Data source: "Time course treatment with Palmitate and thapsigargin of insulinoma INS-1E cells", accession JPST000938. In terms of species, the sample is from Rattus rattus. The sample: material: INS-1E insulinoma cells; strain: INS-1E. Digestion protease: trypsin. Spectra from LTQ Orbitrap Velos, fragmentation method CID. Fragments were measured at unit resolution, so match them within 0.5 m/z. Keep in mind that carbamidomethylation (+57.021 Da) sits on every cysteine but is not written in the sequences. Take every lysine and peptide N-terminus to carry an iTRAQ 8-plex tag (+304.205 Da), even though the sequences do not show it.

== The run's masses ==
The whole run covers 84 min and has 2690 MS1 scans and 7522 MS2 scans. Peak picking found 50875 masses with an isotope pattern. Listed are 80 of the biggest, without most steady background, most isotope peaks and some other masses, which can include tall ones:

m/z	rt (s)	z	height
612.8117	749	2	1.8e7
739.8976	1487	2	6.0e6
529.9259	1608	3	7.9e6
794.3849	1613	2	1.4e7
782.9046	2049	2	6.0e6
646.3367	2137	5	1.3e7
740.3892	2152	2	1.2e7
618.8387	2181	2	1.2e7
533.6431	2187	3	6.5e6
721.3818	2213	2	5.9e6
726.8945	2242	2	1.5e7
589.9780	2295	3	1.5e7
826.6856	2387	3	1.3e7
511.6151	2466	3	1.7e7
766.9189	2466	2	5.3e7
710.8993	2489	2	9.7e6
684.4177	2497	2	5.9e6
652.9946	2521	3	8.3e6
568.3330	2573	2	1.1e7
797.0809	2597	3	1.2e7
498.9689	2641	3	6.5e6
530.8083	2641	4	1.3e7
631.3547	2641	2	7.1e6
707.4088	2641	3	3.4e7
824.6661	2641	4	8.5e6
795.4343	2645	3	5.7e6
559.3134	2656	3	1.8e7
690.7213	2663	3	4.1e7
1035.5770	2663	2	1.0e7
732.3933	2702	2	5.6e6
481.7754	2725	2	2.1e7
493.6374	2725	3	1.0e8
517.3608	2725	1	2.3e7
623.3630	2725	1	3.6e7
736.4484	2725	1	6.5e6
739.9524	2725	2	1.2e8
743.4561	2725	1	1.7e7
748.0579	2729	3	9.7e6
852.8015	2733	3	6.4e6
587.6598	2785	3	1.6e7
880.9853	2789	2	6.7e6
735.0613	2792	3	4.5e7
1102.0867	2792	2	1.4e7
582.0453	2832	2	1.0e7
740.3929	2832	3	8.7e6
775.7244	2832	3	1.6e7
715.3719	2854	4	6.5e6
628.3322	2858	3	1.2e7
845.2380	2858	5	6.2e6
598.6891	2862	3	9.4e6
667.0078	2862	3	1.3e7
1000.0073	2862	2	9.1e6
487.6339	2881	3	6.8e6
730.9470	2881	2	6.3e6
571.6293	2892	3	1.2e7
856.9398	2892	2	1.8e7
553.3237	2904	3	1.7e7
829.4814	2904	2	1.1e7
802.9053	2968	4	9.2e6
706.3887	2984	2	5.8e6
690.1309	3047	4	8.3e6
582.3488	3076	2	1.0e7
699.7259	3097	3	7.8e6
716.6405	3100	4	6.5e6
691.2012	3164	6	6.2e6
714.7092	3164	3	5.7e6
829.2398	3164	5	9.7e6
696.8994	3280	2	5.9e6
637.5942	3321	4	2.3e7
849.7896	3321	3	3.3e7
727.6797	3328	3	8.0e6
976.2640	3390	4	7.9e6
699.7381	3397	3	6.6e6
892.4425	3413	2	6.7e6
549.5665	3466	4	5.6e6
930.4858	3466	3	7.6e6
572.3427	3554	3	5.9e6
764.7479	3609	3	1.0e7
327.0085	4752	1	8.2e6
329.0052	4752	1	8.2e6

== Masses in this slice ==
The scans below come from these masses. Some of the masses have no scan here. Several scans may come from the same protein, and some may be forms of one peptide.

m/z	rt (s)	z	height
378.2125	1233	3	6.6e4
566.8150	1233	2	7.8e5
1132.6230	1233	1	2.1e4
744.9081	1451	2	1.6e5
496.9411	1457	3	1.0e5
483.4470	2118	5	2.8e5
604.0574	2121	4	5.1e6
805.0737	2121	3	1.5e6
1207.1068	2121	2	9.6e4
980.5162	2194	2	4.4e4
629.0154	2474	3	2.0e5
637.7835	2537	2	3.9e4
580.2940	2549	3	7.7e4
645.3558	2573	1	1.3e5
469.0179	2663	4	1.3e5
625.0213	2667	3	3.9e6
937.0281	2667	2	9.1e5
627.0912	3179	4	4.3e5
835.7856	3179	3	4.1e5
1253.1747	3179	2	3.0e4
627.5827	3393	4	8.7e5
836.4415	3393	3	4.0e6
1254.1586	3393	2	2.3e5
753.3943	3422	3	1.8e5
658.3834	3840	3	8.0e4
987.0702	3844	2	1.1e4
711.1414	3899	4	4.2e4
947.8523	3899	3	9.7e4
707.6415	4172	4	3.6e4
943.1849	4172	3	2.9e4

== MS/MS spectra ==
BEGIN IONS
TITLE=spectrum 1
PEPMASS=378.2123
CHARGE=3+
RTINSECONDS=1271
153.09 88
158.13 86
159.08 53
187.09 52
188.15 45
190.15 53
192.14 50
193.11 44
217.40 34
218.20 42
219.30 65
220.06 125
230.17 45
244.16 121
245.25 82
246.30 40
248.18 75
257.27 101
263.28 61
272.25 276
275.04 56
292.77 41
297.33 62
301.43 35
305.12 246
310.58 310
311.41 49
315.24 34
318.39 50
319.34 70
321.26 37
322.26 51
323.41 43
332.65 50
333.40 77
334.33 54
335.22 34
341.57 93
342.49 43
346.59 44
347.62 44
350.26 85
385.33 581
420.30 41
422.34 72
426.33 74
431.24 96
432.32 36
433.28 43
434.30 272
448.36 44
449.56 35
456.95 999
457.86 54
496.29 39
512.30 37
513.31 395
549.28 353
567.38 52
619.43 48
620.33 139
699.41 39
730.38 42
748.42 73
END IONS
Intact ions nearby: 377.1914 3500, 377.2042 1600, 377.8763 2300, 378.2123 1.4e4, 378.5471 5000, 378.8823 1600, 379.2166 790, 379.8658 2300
Candidate: EDAQLPR
Conf.: very strong, 98%
Annotated peaks: 158.13 = y(1)-NH3+; 257.27 = y(4)++; 272.25 = y(2)+; 292.77 = y(5)++; 350.26 = y(6)++; 385.33 = y(3)+; 431.24 = b(5)++; 434.30 = b(1)+; 513.31 = y(4)+; 549.28 = b(2)+; 620.33 = b(3)+; 699.41 = y(6)+; 748.42 = b(4)+

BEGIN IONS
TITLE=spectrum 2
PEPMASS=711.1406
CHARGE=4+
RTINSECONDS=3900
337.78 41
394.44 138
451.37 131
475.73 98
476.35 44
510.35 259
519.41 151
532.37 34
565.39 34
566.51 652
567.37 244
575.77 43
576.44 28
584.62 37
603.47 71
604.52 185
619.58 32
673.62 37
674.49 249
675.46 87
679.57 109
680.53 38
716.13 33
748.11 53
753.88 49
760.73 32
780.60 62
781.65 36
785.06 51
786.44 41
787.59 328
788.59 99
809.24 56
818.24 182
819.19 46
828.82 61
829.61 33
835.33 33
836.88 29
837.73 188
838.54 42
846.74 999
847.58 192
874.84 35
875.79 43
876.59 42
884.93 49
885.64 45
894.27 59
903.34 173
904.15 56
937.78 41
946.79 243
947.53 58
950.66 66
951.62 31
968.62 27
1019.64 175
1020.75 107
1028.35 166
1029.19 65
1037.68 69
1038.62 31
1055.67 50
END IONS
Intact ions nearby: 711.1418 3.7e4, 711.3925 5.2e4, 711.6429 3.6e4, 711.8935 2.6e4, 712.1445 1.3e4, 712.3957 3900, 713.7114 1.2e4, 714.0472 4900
Candidate: NLAALYSIGDTYTVFQTLDK
Conf.: very strong, 99%
Annotated peaks: 394.44 = b(5)++; 451.37 = y(1)+; 519.41 = b(7)++ or y(6)-H2O++; 532.37 = b(2)+; 566.51 = y(2)+; 567.37 = y(2)+ isotope; 603.47 = b(3)+; 604.52 = b(9)++; 674.49 = b(4)+; 675.46 = b(4)+ isotope; 679.57 = y(3)+; 680.53 = y(3)+ isotope; 780.60 = y(4)+; 781.65 = y(4)+ isotope; 787.59 = b(5)+; 788.59 = b(5)+ isotope; 818.24 = y(11)++; 837.73 = y(12)-H2O++; 846.74 = y(12)++; 903.34 = y(13)++; 946.79 = y(14)++; 950.66 = b(6)+; 951.62 = b(6)+ isotope; 1028.35 = y(15)++; 1055.67 = y(6)+

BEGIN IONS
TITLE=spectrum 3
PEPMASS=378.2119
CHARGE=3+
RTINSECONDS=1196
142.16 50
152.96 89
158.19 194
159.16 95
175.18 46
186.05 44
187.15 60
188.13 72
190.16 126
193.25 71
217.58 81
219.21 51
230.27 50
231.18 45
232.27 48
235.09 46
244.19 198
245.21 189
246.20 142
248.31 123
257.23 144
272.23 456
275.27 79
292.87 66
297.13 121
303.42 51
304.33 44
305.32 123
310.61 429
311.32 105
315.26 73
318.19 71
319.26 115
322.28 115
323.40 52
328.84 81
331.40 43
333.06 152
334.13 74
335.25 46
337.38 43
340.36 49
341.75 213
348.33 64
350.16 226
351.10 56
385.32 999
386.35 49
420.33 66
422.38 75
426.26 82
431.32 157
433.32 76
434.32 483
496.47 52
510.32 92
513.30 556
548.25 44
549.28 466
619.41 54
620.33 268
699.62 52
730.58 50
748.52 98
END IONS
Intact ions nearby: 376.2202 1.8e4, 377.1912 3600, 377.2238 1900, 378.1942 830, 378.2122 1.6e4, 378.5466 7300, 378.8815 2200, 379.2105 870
The same precursor as scan 1. The peaks in common include that scan's b(4)+, b(5)++, y(2)+, y(3)+, y(4)+, y(4)++, y(5)++ and y(6)++.
Candidate: EDAQLPR
Conf.: very strong, 98%
Annotated peaks: 158.19 = y(1)-NH3+; 175.18 = y(1)+; 257.23 = y(4)++; 272.23 = y(2)+; 292.87 = y(5)++; 350.16 = y(6)++; 385.32 = y(3)+; 386.35 = y(3)+ isotope; 431.32 = b(5)++; 434.32 = b(1)+; 513.30 = y(4)+; 549.28 = b(2)+; 620.33 = b(3)+; 748.52 = b(4)+

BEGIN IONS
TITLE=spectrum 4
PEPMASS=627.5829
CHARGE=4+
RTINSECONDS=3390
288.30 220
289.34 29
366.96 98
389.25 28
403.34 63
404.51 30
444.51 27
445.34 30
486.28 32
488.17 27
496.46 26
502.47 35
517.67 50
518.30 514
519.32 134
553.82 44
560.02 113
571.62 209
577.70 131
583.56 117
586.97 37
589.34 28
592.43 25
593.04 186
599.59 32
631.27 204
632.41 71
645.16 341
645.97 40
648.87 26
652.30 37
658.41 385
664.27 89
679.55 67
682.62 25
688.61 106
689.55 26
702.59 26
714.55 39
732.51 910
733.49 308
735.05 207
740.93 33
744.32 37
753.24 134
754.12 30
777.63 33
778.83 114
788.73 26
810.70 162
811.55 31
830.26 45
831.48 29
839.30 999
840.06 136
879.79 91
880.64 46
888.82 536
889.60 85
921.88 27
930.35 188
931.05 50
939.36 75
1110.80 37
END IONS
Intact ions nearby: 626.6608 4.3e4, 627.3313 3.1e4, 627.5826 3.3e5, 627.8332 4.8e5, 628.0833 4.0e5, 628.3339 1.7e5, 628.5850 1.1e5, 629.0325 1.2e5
Candidate: VLIM[+15.9949]HGGLFSEDGVTLDDIR
Conf.: very strong, 99%
Annotated peaks: 288.30 = y(2)+; 366.96 = y(6)++; 403.34 = y(3)+; 518.30 = y(4)+; 519.32 = y(4)+ isotope; 571.62 = b(8)++; 577.70 = y(16)+++; 645.16 = b(9)++; 688.61 = b(10)++; 714.55 = y(6)-H2O+; 732.51 = y(6)+; 733.49 = y(6)+ isotope; 753.24 = b(11)++; 777.63 = b(4)+; 810.70 = b(12)++; 839.30 = b(13)++; 879.79 = b(14)-H2O++; 888.82 = b(14)++; 930.35 = b(15)-H2O++ or y(17)-H2O++; 1110.80 = b(18)++

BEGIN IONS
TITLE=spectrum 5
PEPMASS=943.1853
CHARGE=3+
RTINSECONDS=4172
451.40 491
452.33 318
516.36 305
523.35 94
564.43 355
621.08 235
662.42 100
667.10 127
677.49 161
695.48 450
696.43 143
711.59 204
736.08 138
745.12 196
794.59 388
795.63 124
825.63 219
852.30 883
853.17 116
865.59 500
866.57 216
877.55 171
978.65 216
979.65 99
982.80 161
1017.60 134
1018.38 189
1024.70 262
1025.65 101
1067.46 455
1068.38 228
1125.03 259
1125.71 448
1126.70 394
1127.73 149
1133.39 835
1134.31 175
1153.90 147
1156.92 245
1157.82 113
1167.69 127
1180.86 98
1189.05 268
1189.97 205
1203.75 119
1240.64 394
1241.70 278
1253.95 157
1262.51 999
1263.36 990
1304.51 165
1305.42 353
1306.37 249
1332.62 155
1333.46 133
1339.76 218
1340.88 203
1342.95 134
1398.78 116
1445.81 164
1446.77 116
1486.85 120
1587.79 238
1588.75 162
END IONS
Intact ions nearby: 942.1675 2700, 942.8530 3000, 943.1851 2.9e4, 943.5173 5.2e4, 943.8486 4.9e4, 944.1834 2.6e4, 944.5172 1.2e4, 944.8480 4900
Candidate: FAGDKITFVDFIAYDVLER
Conf.: very strong, 99%
Annotated peaks: 516.36 = y(4)+; 523.35 = b(2)+; 564.43 = b(5)++; 621.08 = y(10)++ or b(6)++; 677.49 = b(4)-H2O+; 695.48 = b(4)+; 696.43 = b(4)+ isotope; 745.12 = b(8)++; 852.30 = b(10)++; 865.59 = y(7)+; 866.57 = y(7)+ isotope; 978.65 = y(8)+; 979.65 = y(8)+ isotope; 1017.60 = b(13)++; 1067.46 = y(15)++; 1125.03 = y(16)++; 1125.71 = y(9)+; 1126.70 = y(9)+ isotope; 1156.92 = b(15)++; 1189.05 = y(18)++; 1240.64 = y(10)+; 1241.70 = y(10)+ isotope; 1253.95 = b(17)-H2O++; 1262.51 = b(17)++; 1339.76 = y(11)+; 1340.88 = y(11)+ isotope; 1486.85 = y(12)+; 1587.79 = y(13)+; 1588.75 = y(13)+ isotope

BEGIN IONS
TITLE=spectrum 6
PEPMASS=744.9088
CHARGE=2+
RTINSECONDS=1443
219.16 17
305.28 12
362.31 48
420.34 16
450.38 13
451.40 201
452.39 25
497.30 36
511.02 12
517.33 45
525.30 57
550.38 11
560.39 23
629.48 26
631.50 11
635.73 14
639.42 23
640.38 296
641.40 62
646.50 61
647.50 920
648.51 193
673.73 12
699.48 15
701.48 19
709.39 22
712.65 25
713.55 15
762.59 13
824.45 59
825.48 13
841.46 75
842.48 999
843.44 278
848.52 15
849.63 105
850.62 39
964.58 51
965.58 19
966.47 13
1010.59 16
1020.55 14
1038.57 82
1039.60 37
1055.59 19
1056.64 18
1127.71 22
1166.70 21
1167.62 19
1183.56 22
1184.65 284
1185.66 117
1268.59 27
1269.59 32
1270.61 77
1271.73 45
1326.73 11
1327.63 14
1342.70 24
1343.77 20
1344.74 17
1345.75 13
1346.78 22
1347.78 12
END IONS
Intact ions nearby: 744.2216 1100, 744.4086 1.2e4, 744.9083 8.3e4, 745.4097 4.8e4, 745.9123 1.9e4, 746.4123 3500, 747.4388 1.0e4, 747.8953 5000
Candidate: GYDSDPVK
Conf.: very strong, 99%
Annotated peaks: 362.31 = b(1)+; 451.40 = y(1)+; 452.39 = y(1)+ isotope; 497.30 = a(2)+; 525.30 = b(2)+; 629.48 = y(3)-H2O+; 640.38 = b(3)+; 641.40 = b(3)+ isotope; 647.50 = y(3)+; 648.51 = y(3)+ isotope; 709.39 = b(4)-H2O+; 824.45 = b(5)-H2O+; 825.48 = b(5)-H2O+ isotope; 842.48 = b(5)+; 843.44 = b(5)+ isotope; 849.63 = y(5)+; 850.62 = y(5)+ isotope; 964.58 = y(6)+; 965.58 = y(6)+ isotope; 1038.57 = b(7)+; 1039.60 = b(7)+ isotope; 1127.71 = y(7)+

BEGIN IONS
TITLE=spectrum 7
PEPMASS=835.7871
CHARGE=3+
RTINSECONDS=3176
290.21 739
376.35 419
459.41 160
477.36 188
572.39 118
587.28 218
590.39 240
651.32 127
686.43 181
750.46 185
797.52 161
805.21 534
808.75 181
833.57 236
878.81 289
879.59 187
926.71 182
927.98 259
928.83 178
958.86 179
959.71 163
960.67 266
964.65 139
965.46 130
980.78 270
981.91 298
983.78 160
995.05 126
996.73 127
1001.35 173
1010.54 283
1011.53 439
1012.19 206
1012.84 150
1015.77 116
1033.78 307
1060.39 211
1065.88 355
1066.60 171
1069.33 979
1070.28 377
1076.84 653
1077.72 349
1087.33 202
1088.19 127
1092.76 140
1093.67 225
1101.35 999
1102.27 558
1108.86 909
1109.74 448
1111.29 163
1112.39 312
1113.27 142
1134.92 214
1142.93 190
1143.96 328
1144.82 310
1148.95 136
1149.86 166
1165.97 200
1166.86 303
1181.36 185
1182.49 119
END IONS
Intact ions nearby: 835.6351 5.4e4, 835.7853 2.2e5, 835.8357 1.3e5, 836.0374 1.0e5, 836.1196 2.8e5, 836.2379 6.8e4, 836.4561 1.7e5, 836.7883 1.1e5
Candidate: ATIGADFLTKEVM[+15.9949]VDDR
Conf.: very strong, 99%
Annotated peaks: 290.21 = y(2)+; 376.35 = b(1)+; 459.41 = b(2)-H2O+; 477.36 = b(2)+; 572.39 = b(3)-H2O+; 590.39 = b(3)+; 651.32 = y(5)+; 750.46 = y(6)+; 805.21 = b(10)-H2O++; 833.57 = b(6)+; 878.81 = b(11)++; 927.98 = b(12)++; 958.86 = y(14)++; 980.78 = b(7)+; 1065.88 = y(16)++; 1093.67 = b(8)+; 1108.86 = b(15)++

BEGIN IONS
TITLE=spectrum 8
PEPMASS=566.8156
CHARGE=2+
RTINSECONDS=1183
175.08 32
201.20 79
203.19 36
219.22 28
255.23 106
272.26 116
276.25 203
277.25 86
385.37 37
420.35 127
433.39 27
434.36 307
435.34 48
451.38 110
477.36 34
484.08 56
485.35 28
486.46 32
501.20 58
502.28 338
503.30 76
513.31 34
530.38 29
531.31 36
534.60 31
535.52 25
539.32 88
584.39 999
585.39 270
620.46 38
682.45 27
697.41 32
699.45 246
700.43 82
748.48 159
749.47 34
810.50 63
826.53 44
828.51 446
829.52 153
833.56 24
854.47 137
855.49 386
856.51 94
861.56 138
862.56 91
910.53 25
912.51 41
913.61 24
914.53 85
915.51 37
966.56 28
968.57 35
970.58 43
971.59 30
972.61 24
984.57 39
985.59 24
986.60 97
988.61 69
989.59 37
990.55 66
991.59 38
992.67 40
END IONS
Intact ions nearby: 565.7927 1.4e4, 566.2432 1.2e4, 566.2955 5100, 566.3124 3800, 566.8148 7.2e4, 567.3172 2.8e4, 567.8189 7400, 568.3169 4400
Same neutral mass as scan 1, at another charge. Shared peaks include that scan's b(1)+, b(3)+, b(4)+, y(2)+, y(3)+, y(4)+ and y(6)+.
Candidate: EDAQLPR
Conf.: very strong, 99%
Annotated peaks: 175.08 = y(1)+; 255.23 = y(2)-NH3+; 272.26 = y(2)+; 385.37 = y(3)+; 434.36 = b(1)+; 435.34 = b(1)+ isotope; 513.31 = y(4)+; 531.31 = b(2)-H2O+; 584.39 = y(5)+; 585.39 = y(5)+ isotope; 620.46 = b(3)+; 682.45 = y(6)-NH3+; 699.45 = y(6)+; 700.43 = y(6)+ isotope; 748.48 = b(4)+; 749.47 = b(4)+ isotope; 833.56 = a(5)+; 861.56 = b(5)+; 862.56 = b(5)+ isotope

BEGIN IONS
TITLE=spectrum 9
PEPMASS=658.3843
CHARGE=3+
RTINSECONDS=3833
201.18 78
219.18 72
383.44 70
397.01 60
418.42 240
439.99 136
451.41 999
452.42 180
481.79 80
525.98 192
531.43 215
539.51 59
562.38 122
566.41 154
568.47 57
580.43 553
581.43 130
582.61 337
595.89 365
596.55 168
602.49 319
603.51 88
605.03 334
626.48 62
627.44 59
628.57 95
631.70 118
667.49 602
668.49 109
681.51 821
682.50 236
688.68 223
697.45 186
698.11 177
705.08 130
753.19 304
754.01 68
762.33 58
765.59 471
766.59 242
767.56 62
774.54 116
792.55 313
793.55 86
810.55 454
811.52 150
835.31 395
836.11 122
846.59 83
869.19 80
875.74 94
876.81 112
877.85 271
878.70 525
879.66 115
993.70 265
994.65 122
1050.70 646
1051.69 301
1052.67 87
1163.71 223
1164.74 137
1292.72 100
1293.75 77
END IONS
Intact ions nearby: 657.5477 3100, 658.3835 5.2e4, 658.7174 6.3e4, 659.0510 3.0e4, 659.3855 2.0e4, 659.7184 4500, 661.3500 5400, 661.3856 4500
Candidate: ILAYIDGLETEK
Conf.: very strong, 99%
Annotated peaks: 383.44 = b(4)++; 418.42 = b(1)+; 439.99 = b(5)++; 451.41 = y(1)+; 452.42 = y(1)+ isotope; 525.98 = b(7)++; 531.43 = b(2)+; 539.51 = y(7)-H2O++; 562.38 = y(2)-H2O+; 580.43 = y(2)+; 581.43 = y(2)+ isotope; 582.61 = b(8)++; 602.49 = b(3)+; 603.51 = b(3)+ isotope; 605.03 = y(8)++; 681.51 = y(3)+; 682.50 = y(3)+ isotope; 688.68 = b(10)-H2O++; 697.45 = b(10)++; 753.19 = b(11)-H2O++; 762.33 = b(11)++; 765.59 = b(4)+; 766.59 = b(4)+ isotope; 792.55 = y(4)-H2O+; 810.55 = y(4)+; 811.52 = y(4)+ isotope; 878.70 = b(5)+; 879.66 = b(5)+ isotope; 993.70 = b(6)+; 994.65 = b(6)+ isotope; 1050.70 = b(7)+; 1051.69 = b(7)+ isotope; 1163.71 = b(8)+; 1164.74 = b(8)+ isotope; 1292.72 = b(9)+; 1293.75 = b(9)+ isotope

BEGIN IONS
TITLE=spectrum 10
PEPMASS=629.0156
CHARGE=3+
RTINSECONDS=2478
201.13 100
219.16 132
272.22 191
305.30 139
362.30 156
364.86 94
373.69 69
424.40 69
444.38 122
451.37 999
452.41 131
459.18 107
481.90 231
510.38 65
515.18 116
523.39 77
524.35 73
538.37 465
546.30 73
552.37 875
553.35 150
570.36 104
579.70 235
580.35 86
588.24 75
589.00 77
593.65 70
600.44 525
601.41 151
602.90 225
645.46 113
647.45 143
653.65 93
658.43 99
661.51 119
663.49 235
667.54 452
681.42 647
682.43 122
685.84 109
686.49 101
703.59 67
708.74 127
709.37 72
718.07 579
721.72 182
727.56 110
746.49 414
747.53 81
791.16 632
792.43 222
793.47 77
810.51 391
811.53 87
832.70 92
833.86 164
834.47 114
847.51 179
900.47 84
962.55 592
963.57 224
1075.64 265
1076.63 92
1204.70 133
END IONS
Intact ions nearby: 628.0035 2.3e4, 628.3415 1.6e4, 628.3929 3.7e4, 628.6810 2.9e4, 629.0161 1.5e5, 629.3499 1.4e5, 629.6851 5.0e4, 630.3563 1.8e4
Candidate: GPSTVTDLEETK
Conf.: very strong, 99%
Annotated peaks: 362.30 = b(1)+; 373.69 = b(5)++; 424.40 = b(6)++; 451.37 = y(1)+; 452.41 = y(1)+ isotope; 459.18 = b(2)+; 481.90 = b(7)++; 538.37 = b(8)++; 546.30 = b(3)+; 552.37 = y(2)+; 553.35 = y(2)+ isotope; 570.36 = y(7)++; 602.90 = b(9)++; 647.45 = b(4)+; 658.43 = b(10)-H2O++; 661.51 = y(9)-H2O++; 663.49 = y(3)-H2O+; 667.54 = b(10)++; 681.42 = y(3)+; 682.43 = y(3)+ isotope; 718.07 = b(11)++; 746.49 = b(5)+; 747.53 = b(5)+ isotope; 792.43 = y(4)-H2O+; 810.51 = y(4)+; 811.53 = y(4)+ isotope; 847.51 = b(6)+; 962.55 = b(7)+; 963.57 = b(7)+ isotope; 1075.64 = b(8)+; 1076.63 = b(8)+ isotope; 1204.70 = b(9)+

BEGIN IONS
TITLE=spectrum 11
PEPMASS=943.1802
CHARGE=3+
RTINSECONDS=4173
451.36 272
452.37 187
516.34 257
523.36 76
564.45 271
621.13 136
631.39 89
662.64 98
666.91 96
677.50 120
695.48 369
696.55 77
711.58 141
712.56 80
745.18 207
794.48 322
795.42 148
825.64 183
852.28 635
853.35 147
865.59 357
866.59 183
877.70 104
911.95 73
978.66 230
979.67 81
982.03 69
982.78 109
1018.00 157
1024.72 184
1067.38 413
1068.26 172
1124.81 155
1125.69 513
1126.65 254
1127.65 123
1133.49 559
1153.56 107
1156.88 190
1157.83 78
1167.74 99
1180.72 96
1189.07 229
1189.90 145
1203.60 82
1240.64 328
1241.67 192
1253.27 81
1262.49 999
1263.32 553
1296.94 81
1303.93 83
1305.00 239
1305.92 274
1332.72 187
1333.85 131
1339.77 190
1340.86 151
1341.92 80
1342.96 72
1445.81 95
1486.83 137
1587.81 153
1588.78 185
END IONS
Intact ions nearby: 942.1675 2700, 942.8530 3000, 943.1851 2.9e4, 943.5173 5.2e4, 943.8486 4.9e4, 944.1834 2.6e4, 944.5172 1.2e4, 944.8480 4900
The same precursor as scan 5 and at about the same time. Shared peaks include that scan's y(9)+, y(10)+, y(11)+, y(12)+, y(13)+, y(15)++, y(16)++ and y(18)++.
Candidate: FAGDKITFVDFIAYDVLER
Conf.: strong, 90%
Annotated peaks: 516.34 = y(4)+; 523.36 = b(2)+; 564.45 = b(5)++; 621.13 = y(10)++ or b(6)++; 631.39 = y(5)+; 677.50 = b(4)-H2O+; 695.48 = b(4)+; 696.55 = b(4)+ isotope; 745.18 = b(8)++; 794.48 = y(6)+; 795.42 = y(6)+ isotope; 852.28 = b(10)++; 865.59 = y(7)+; 866.59 = y(7)+ isotope; 978.66 = y(8)+; 979.67 = y(8)+ isotope; 982.03 = b(12)++; 1018.00 = b(13)++; 1067.38 = y(15)++; 1124.81 = y(16)++; 1125.69 = y(9)+; 1126.65 = y(9)+ isotope; 1153.56 = y(17)++; 1156.88 = b(15)++; 1189.07 = y(18)++; 1240.64 = y(10)+; 1241.67 = y(10)+ isotope; 1262.49 = b(17)++; 1339.77 = y(11)+; 1340.86 = y(11)+ isotope; 1341.92 = b(7)+; 1342.96 = b(7)+ isotope; 1486.83 = y(12)+; 1587.81 = y(13)+; 1588.78 = y(13)+ isotope

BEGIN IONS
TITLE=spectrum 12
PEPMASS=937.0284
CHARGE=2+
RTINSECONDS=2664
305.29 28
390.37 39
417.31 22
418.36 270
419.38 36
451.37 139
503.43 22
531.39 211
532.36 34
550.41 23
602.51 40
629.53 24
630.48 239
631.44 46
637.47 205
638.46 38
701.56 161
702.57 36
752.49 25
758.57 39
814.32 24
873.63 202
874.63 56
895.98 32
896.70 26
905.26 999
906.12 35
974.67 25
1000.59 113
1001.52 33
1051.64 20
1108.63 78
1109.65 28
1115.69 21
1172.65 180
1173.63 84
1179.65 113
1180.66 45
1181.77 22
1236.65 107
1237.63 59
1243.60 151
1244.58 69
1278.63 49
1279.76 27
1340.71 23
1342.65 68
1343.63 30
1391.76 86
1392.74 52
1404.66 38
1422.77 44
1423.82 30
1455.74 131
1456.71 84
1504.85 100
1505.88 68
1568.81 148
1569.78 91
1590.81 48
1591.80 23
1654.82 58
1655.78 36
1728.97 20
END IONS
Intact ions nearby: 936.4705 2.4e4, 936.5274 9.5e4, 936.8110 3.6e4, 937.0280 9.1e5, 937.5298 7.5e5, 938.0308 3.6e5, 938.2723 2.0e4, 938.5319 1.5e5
Candidate: ILVAGDTM[+15.9949]DSVK
Conf.: very strong, 99%
Annotated peaks: 390.37 = a(1)+; 418.36 = b(1)+; 419.38 = b(1)+ isotope; 451.37 = y(1)+; 503.43 = a(2)+; 531.39 = b(2)+; 550.41 = y(2)+; 602.51 = a(3)+; 630.48 = b(3)+; 631.44 = b(3)+ isotope; 637.47 = y(3)+; 638.46 = y(3)+ isotope; 701.56 = b(4)+; 702.57 = b(4)+ isotope; 752.49 = y(4)+; 758.57 = b(5)+; 873.63 = b(6)+; 874.63 = b(6)+ isotope; 974.67 = b(7)+; 1000.59 = y(6)+; 1001.52 = y(6)+ isotope; 1115.69 = y(7)+; 1172.65 = y(8)+; 1173.63 = y(8)+ isotope; 1236.65 = b(9)+; 1237.63 = b(9)+ isotope; 1243.60 = y(9)+; 1244.58 = y(9)+ isotope; 1342.65 = y(10)+; 1343.63 = y(10)+ isotope; 1422.77 = b(11)+; 1423.82 = b(11)+ isotope; 1455.74 = y(11)+; 1456.71 = y(11)+ isotope

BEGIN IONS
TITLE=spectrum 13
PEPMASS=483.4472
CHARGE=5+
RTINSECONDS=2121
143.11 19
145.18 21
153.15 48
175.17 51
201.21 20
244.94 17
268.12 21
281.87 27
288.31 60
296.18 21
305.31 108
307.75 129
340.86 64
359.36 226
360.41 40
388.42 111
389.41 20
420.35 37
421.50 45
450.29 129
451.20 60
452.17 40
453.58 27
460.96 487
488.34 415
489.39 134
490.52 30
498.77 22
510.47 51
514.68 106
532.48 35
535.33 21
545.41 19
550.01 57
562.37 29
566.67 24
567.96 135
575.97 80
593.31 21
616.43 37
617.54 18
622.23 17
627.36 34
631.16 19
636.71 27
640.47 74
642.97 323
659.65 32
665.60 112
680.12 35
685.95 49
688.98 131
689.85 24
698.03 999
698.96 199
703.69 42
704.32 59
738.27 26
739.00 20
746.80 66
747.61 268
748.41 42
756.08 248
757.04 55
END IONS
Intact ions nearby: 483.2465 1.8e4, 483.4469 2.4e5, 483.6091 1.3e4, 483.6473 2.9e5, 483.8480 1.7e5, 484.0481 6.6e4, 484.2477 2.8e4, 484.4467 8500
Candidate: DDTM[+15.9949]HETEDVKEAIR
Conf.: very strong, 99%
Annotated peaks: 175.17 = y(1)+; 288.31 = y(2)+; 359.36 = y(3)+; 360.41 = y(3)+ isotope; 420.35 = b(1)+; 460.96 = b(5)++ or y(5)++; 488.34 = y(4)+; 489.39 = y(4)+ isotope; 535.33 = b(2)+; 567.96 = y(7)++; 575.97 = b(7)++; 640.47 = b(8)++; 642.97 = b(11)+++; 665.60 = y(14)+++; 688.98 = b(9)-H2O++; 698.03 = b(9)++; 747.61 = y(10)++ or b(10)++

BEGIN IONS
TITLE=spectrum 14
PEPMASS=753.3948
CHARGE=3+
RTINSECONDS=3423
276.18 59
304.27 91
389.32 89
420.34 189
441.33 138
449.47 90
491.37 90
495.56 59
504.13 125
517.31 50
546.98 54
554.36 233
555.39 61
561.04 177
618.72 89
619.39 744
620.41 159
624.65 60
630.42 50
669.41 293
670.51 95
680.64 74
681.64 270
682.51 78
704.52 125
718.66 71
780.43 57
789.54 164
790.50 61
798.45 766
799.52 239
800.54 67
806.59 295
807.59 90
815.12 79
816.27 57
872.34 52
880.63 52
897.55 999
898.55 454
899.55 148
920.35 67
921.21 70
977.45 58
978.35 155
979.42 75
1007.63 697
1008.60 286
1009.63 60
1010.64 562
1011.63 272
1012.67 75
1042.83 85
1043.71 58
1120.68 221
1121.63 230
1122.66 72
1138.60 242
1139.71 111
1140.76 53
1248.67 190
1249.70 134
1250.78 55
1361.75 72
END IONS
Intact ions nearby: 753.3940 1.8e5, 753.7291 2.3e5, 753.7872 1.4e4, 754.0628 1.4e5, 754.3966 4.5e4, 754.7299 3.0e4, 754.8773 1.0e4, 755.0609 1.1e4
Candidate: DAQIGW[+31.9898]IQIVEDLHER
Conf.: strong, 90%
Annotated peaks: 304.27 = y(2)+; 420.34 = b(1)+; 441.33 = y(3)+; 449.47 = y(7)++; 491.37 = b(2)+; 554.36 = y(4)+; 555.39 = y(4)+ isotope; 561.04 = y(9)-H2O++ or b(7)++; 619.39 = b(3)+; 620.41 = b(3)+ isotope; 669.41 = y(5)+; 670.51 = y(5)+ isotope; 681.64 = b(9)++; 704.52 = a(4)+; 780.43 = y(6)-H2O+; 789.54 = b(5)+; 790.50 = b(5)+ isotope; 798.45 = y(6)+; 799.52 = y(6)+ isotope; 897.55 = y(7)+; 898.55 = y(7)+ isotope; 920.35 = y(15)++; 978.35 = b(14)++; 1007.63 = b(6)+; 1008.60 = b(6)+ isotope; 1010.64 = y(8)+; 1011.63 = y(8)+ isotope; 1042.83 = b(15)++; 1120.68 = b(7)+; 1121.63 = y(9)-NH3+; 1122.66 = y(9)-NH3+ isotope; 1138.60 = y(9)+; 1139.71 = y(9)+ isotope; 1248.67 = b(8)+; 1249.70 = b(8)+ isotope; 1361.75 = b(9)+

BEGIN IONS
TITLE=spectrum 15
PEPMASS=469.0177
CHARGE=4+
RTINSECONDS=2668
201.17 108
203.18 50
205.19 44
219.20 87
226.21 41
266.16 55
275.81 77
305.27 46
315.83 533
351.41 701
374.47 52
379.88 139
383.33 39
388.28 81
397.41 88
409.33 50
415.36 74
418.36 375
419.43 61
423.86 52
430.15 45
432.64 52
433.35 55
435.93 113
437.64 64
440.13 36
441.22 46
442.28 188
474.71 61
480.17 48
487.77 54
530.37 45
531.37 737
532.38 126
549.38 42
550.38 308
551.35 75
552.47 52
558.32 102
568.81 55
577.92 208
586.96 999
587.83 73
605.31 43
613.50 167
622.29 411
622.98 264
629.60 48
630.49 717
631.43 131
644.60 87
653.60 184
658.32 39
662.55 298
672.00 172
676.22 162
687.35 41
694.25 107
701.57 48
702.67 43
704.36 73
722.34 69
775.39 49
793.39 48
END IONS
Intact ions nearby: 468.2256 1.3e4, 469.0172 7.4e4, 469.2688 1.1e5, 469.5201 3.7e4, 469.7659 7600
The same neutral mass as scan 12, at another charge and at about the same time. The peaks in common include that scan's b(1)+, b(2)+, b(3)+, b(4)+ and y(2)+.
Candidate: ILVAGDTM[+15.9949]DSVK
Conf.: very strong, 99%
Annotated peaks: 315.83 = b(3)++; 351.41 = b(4)++; 379.88 = b(5)++; 418.36 = b(1)+; 419.43 = b(1)+ isotope; 531.37 = b(2)+; 532.38 = b(2)+ isotope; 550.38 = y(2)+; 551.35 = y(2)+ isotope; 558.32 = y(7)++; 577.92 = y(8)-H2O++; 586.96 = y(8)++; 613.50 = y(9)-H2O++ or b(3)-NH3+; 622.29 = y(9)++; 630.49 = b(3)+; 631.43 = b(3)+ isotope; 653.60 = b(10)-H2O++; 662.55 = b(10)++; 672.00 = y(10)++; 701.57 = b(4)+

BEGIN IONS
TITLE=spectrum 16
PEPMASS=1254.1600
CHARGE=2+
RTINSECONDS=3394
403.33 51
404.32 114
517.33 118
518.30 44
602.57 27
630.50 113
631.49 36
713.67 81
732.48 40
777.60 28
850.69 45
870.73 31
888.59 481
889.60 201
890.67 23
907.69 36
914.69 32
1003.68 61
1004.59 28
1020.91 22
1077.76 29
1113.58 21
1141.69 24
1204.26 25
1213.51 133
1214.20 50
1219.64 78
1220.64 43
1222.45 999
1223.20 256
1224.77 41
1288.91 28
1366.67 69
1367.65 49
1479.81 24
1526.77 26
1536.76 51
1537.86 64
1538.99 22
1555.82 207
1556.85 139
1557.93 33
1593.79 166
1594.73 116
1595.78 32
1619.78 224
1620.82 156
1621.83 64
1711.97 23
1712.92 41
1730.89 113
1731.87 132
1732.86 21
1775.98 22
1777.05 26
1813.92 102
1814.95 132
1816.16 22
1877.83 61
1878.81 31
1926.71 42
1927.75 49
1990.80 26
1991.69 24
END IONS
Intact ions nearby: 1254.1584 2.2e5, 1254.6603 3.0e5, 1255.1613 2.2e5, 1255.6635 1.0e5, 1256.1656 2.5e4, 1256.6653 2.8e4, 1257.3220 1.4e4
The same neutral mass as scan 4, in a different charge state and at about the same time. Recurring here: that scan's b(4)+, y(3)+, y(4)+ and y(6)+.
Candidate: VLIM[+15.9949]HGGLFSEDGVTLDDIR
Conf.: very strong, 99%
Annotated peaks: 403.33 = y(3)+; 404.32 = b(1)+; 517.33 = b(2)+; 518.30 = y(4)+; 602.57 = a(3)+; 630.50 = b(3)+; 732.48 = y(6)+; 777.60 = b(4)+; 888.59 = y(8)+; 889.60 = y(8)+ isotope; 914.69 = b(5)+; 1003.68 = y(9)+; 1004.59 = y(9)+ isotope; 1141.69 = b(8)+; 1219.64 = y(11)+; 1220.64 = y(11)+ isotope; 1288.91 = b(9)+; 1366.67 = y(12)+; 1367.65 = y(12)+ isotope; 1479.81 = y(13)+; 1536.76 = y(14)+; 1593.79 = y(15)+; 1594.73 = y(15)+ isotope; 1619.78 = b(12)+; 1620.82 = b(12)+ isotope; 1712.92 = y(16)-H2O+; 1730.89 = y(16)+; 1731.87 = y(16)+ isotope; 1775.98 = b(14)+; 1777.05 = b(14)+ isotope; 1877.83 = y(17)+; 1878.81 = y(17)+ isotope

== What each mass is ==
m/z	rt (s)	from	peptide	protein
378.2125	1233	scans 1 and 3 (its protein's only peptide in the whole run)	EDAQLPR	Smap2 (rests on one peptide)
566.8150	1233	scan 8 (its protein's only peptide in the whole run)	EDAQLPR	Smap2 (rests on one peptide)
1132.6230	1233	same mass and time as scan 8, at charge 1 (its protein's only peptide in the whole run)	EDAQLPR	Smap2 (rests on one peptide)
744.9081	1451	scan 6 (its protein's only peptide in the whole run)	GYDSDPVK	Top2a (rests on one peptide)
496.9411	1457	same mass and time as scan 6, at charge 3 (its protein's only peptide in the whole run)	GYDSDPVK	Top2a (rests on one peptide)
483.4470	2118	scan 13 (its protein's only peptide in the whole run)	DDTM[+15.9949]HETEDVKEAIR	Uqcrb (rests on one peptide)
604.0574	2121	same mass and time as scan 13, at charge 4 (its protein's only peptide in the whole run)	DDTM[+15.9949]HETEDVKEAIR	Uqcrb (rests on one peptide)
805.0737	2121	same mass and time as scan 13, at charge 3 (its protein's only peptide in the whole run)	DDTM[+15.9949]HETEDVKEAIR	Uqcrb (rests on one peptide)
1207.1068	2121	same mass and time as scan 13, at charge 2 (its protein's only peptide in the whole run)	DDTM[+15.9949]HETEDVKEAIR	Uqcrb (rests on one peptide)
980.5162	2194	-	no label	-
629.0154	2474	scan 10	GPSTVTDLEETK	Ap2a2
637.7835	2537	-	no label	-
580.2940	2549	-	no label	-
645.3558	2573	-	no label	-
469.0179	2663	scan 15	ILVAGDTM[+15.9949]DSVK	Ap2a2
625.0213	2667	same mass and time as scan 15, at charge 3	ILVAGDTM[+15.9949]DSVK	Ap2a2
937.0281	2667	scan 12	ILVAGDTM[+15.9949]DSVK	Ap2a2
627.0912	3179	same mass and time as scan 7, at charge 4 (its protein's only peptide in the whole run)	ATIGADFLTKEVM[+15.9949]VDDR	Rab7a (rests on one peptide)
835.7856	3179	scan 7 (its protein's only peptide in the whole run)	ATIGADFLTKEVM[+15.9949]VDDR	Rab7a (rests on one peptide)
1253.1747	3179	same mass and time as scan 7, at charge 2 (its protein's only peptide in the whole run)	ATIGADFLTKEVM[+15.9949]VDDR	Rab7a (rests on one peptide)
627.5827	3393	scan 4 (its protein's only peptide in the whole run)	VLIM[+15.9949]HGGLFSEDGVTLDDIR	Ppp5c (rests on one peptide)
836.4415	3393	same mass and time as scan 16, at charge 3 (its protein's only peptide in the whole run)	VLIM[+15.9949]HGGLFSEDGVTLDDIR	Ppp5c (rests on one peptide)
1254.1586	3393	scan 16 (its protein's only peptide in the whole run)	VLIM[+15.9949]HGGLFSEDGVTLDDIR	Ppp5c (rests on one peptide)
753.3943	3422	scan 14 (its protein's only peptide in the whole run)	DAQIGW[+31.9898]IQIVEDLHER	Rab3gap2 (rests on one peptide)
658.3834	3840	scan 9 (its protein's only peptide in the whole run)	ILAYIDGLETEK	Scyl1 (rests on one peptide)
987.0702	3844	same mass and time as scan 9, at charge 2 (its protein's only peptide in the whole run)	ILAYIDGLETEK	Scyl1 (rests on one peptide)
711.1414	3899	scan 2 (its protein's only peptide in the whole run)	NLAALYSIGDTYTVFQTLDK	Heatr5b (rests on one peptide)
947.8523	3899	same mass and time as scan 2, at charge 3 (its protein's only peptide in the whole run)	NLAALYSIGDTYTVFQTLDK	Heatr5b (rests on one peptide)
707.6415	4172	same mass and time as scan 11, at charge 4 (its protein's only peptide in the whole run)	FAGDKITFVDFIAYDVLER	Gstm7 (rests on one peptide)
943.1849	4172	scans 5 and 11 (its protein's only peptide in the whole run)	FAGDKITFVDFIAYDVLER	Gstm7 (rests on one peptide)

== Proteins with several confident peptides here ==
- Scans 10, 12 and 15: 2 peptides of AP-2 complex subunit alpha-2 (Ap2a2, P18484, Rattus norvegicus). These scans cover residues 154-165 and 620-631 of its 938 residues.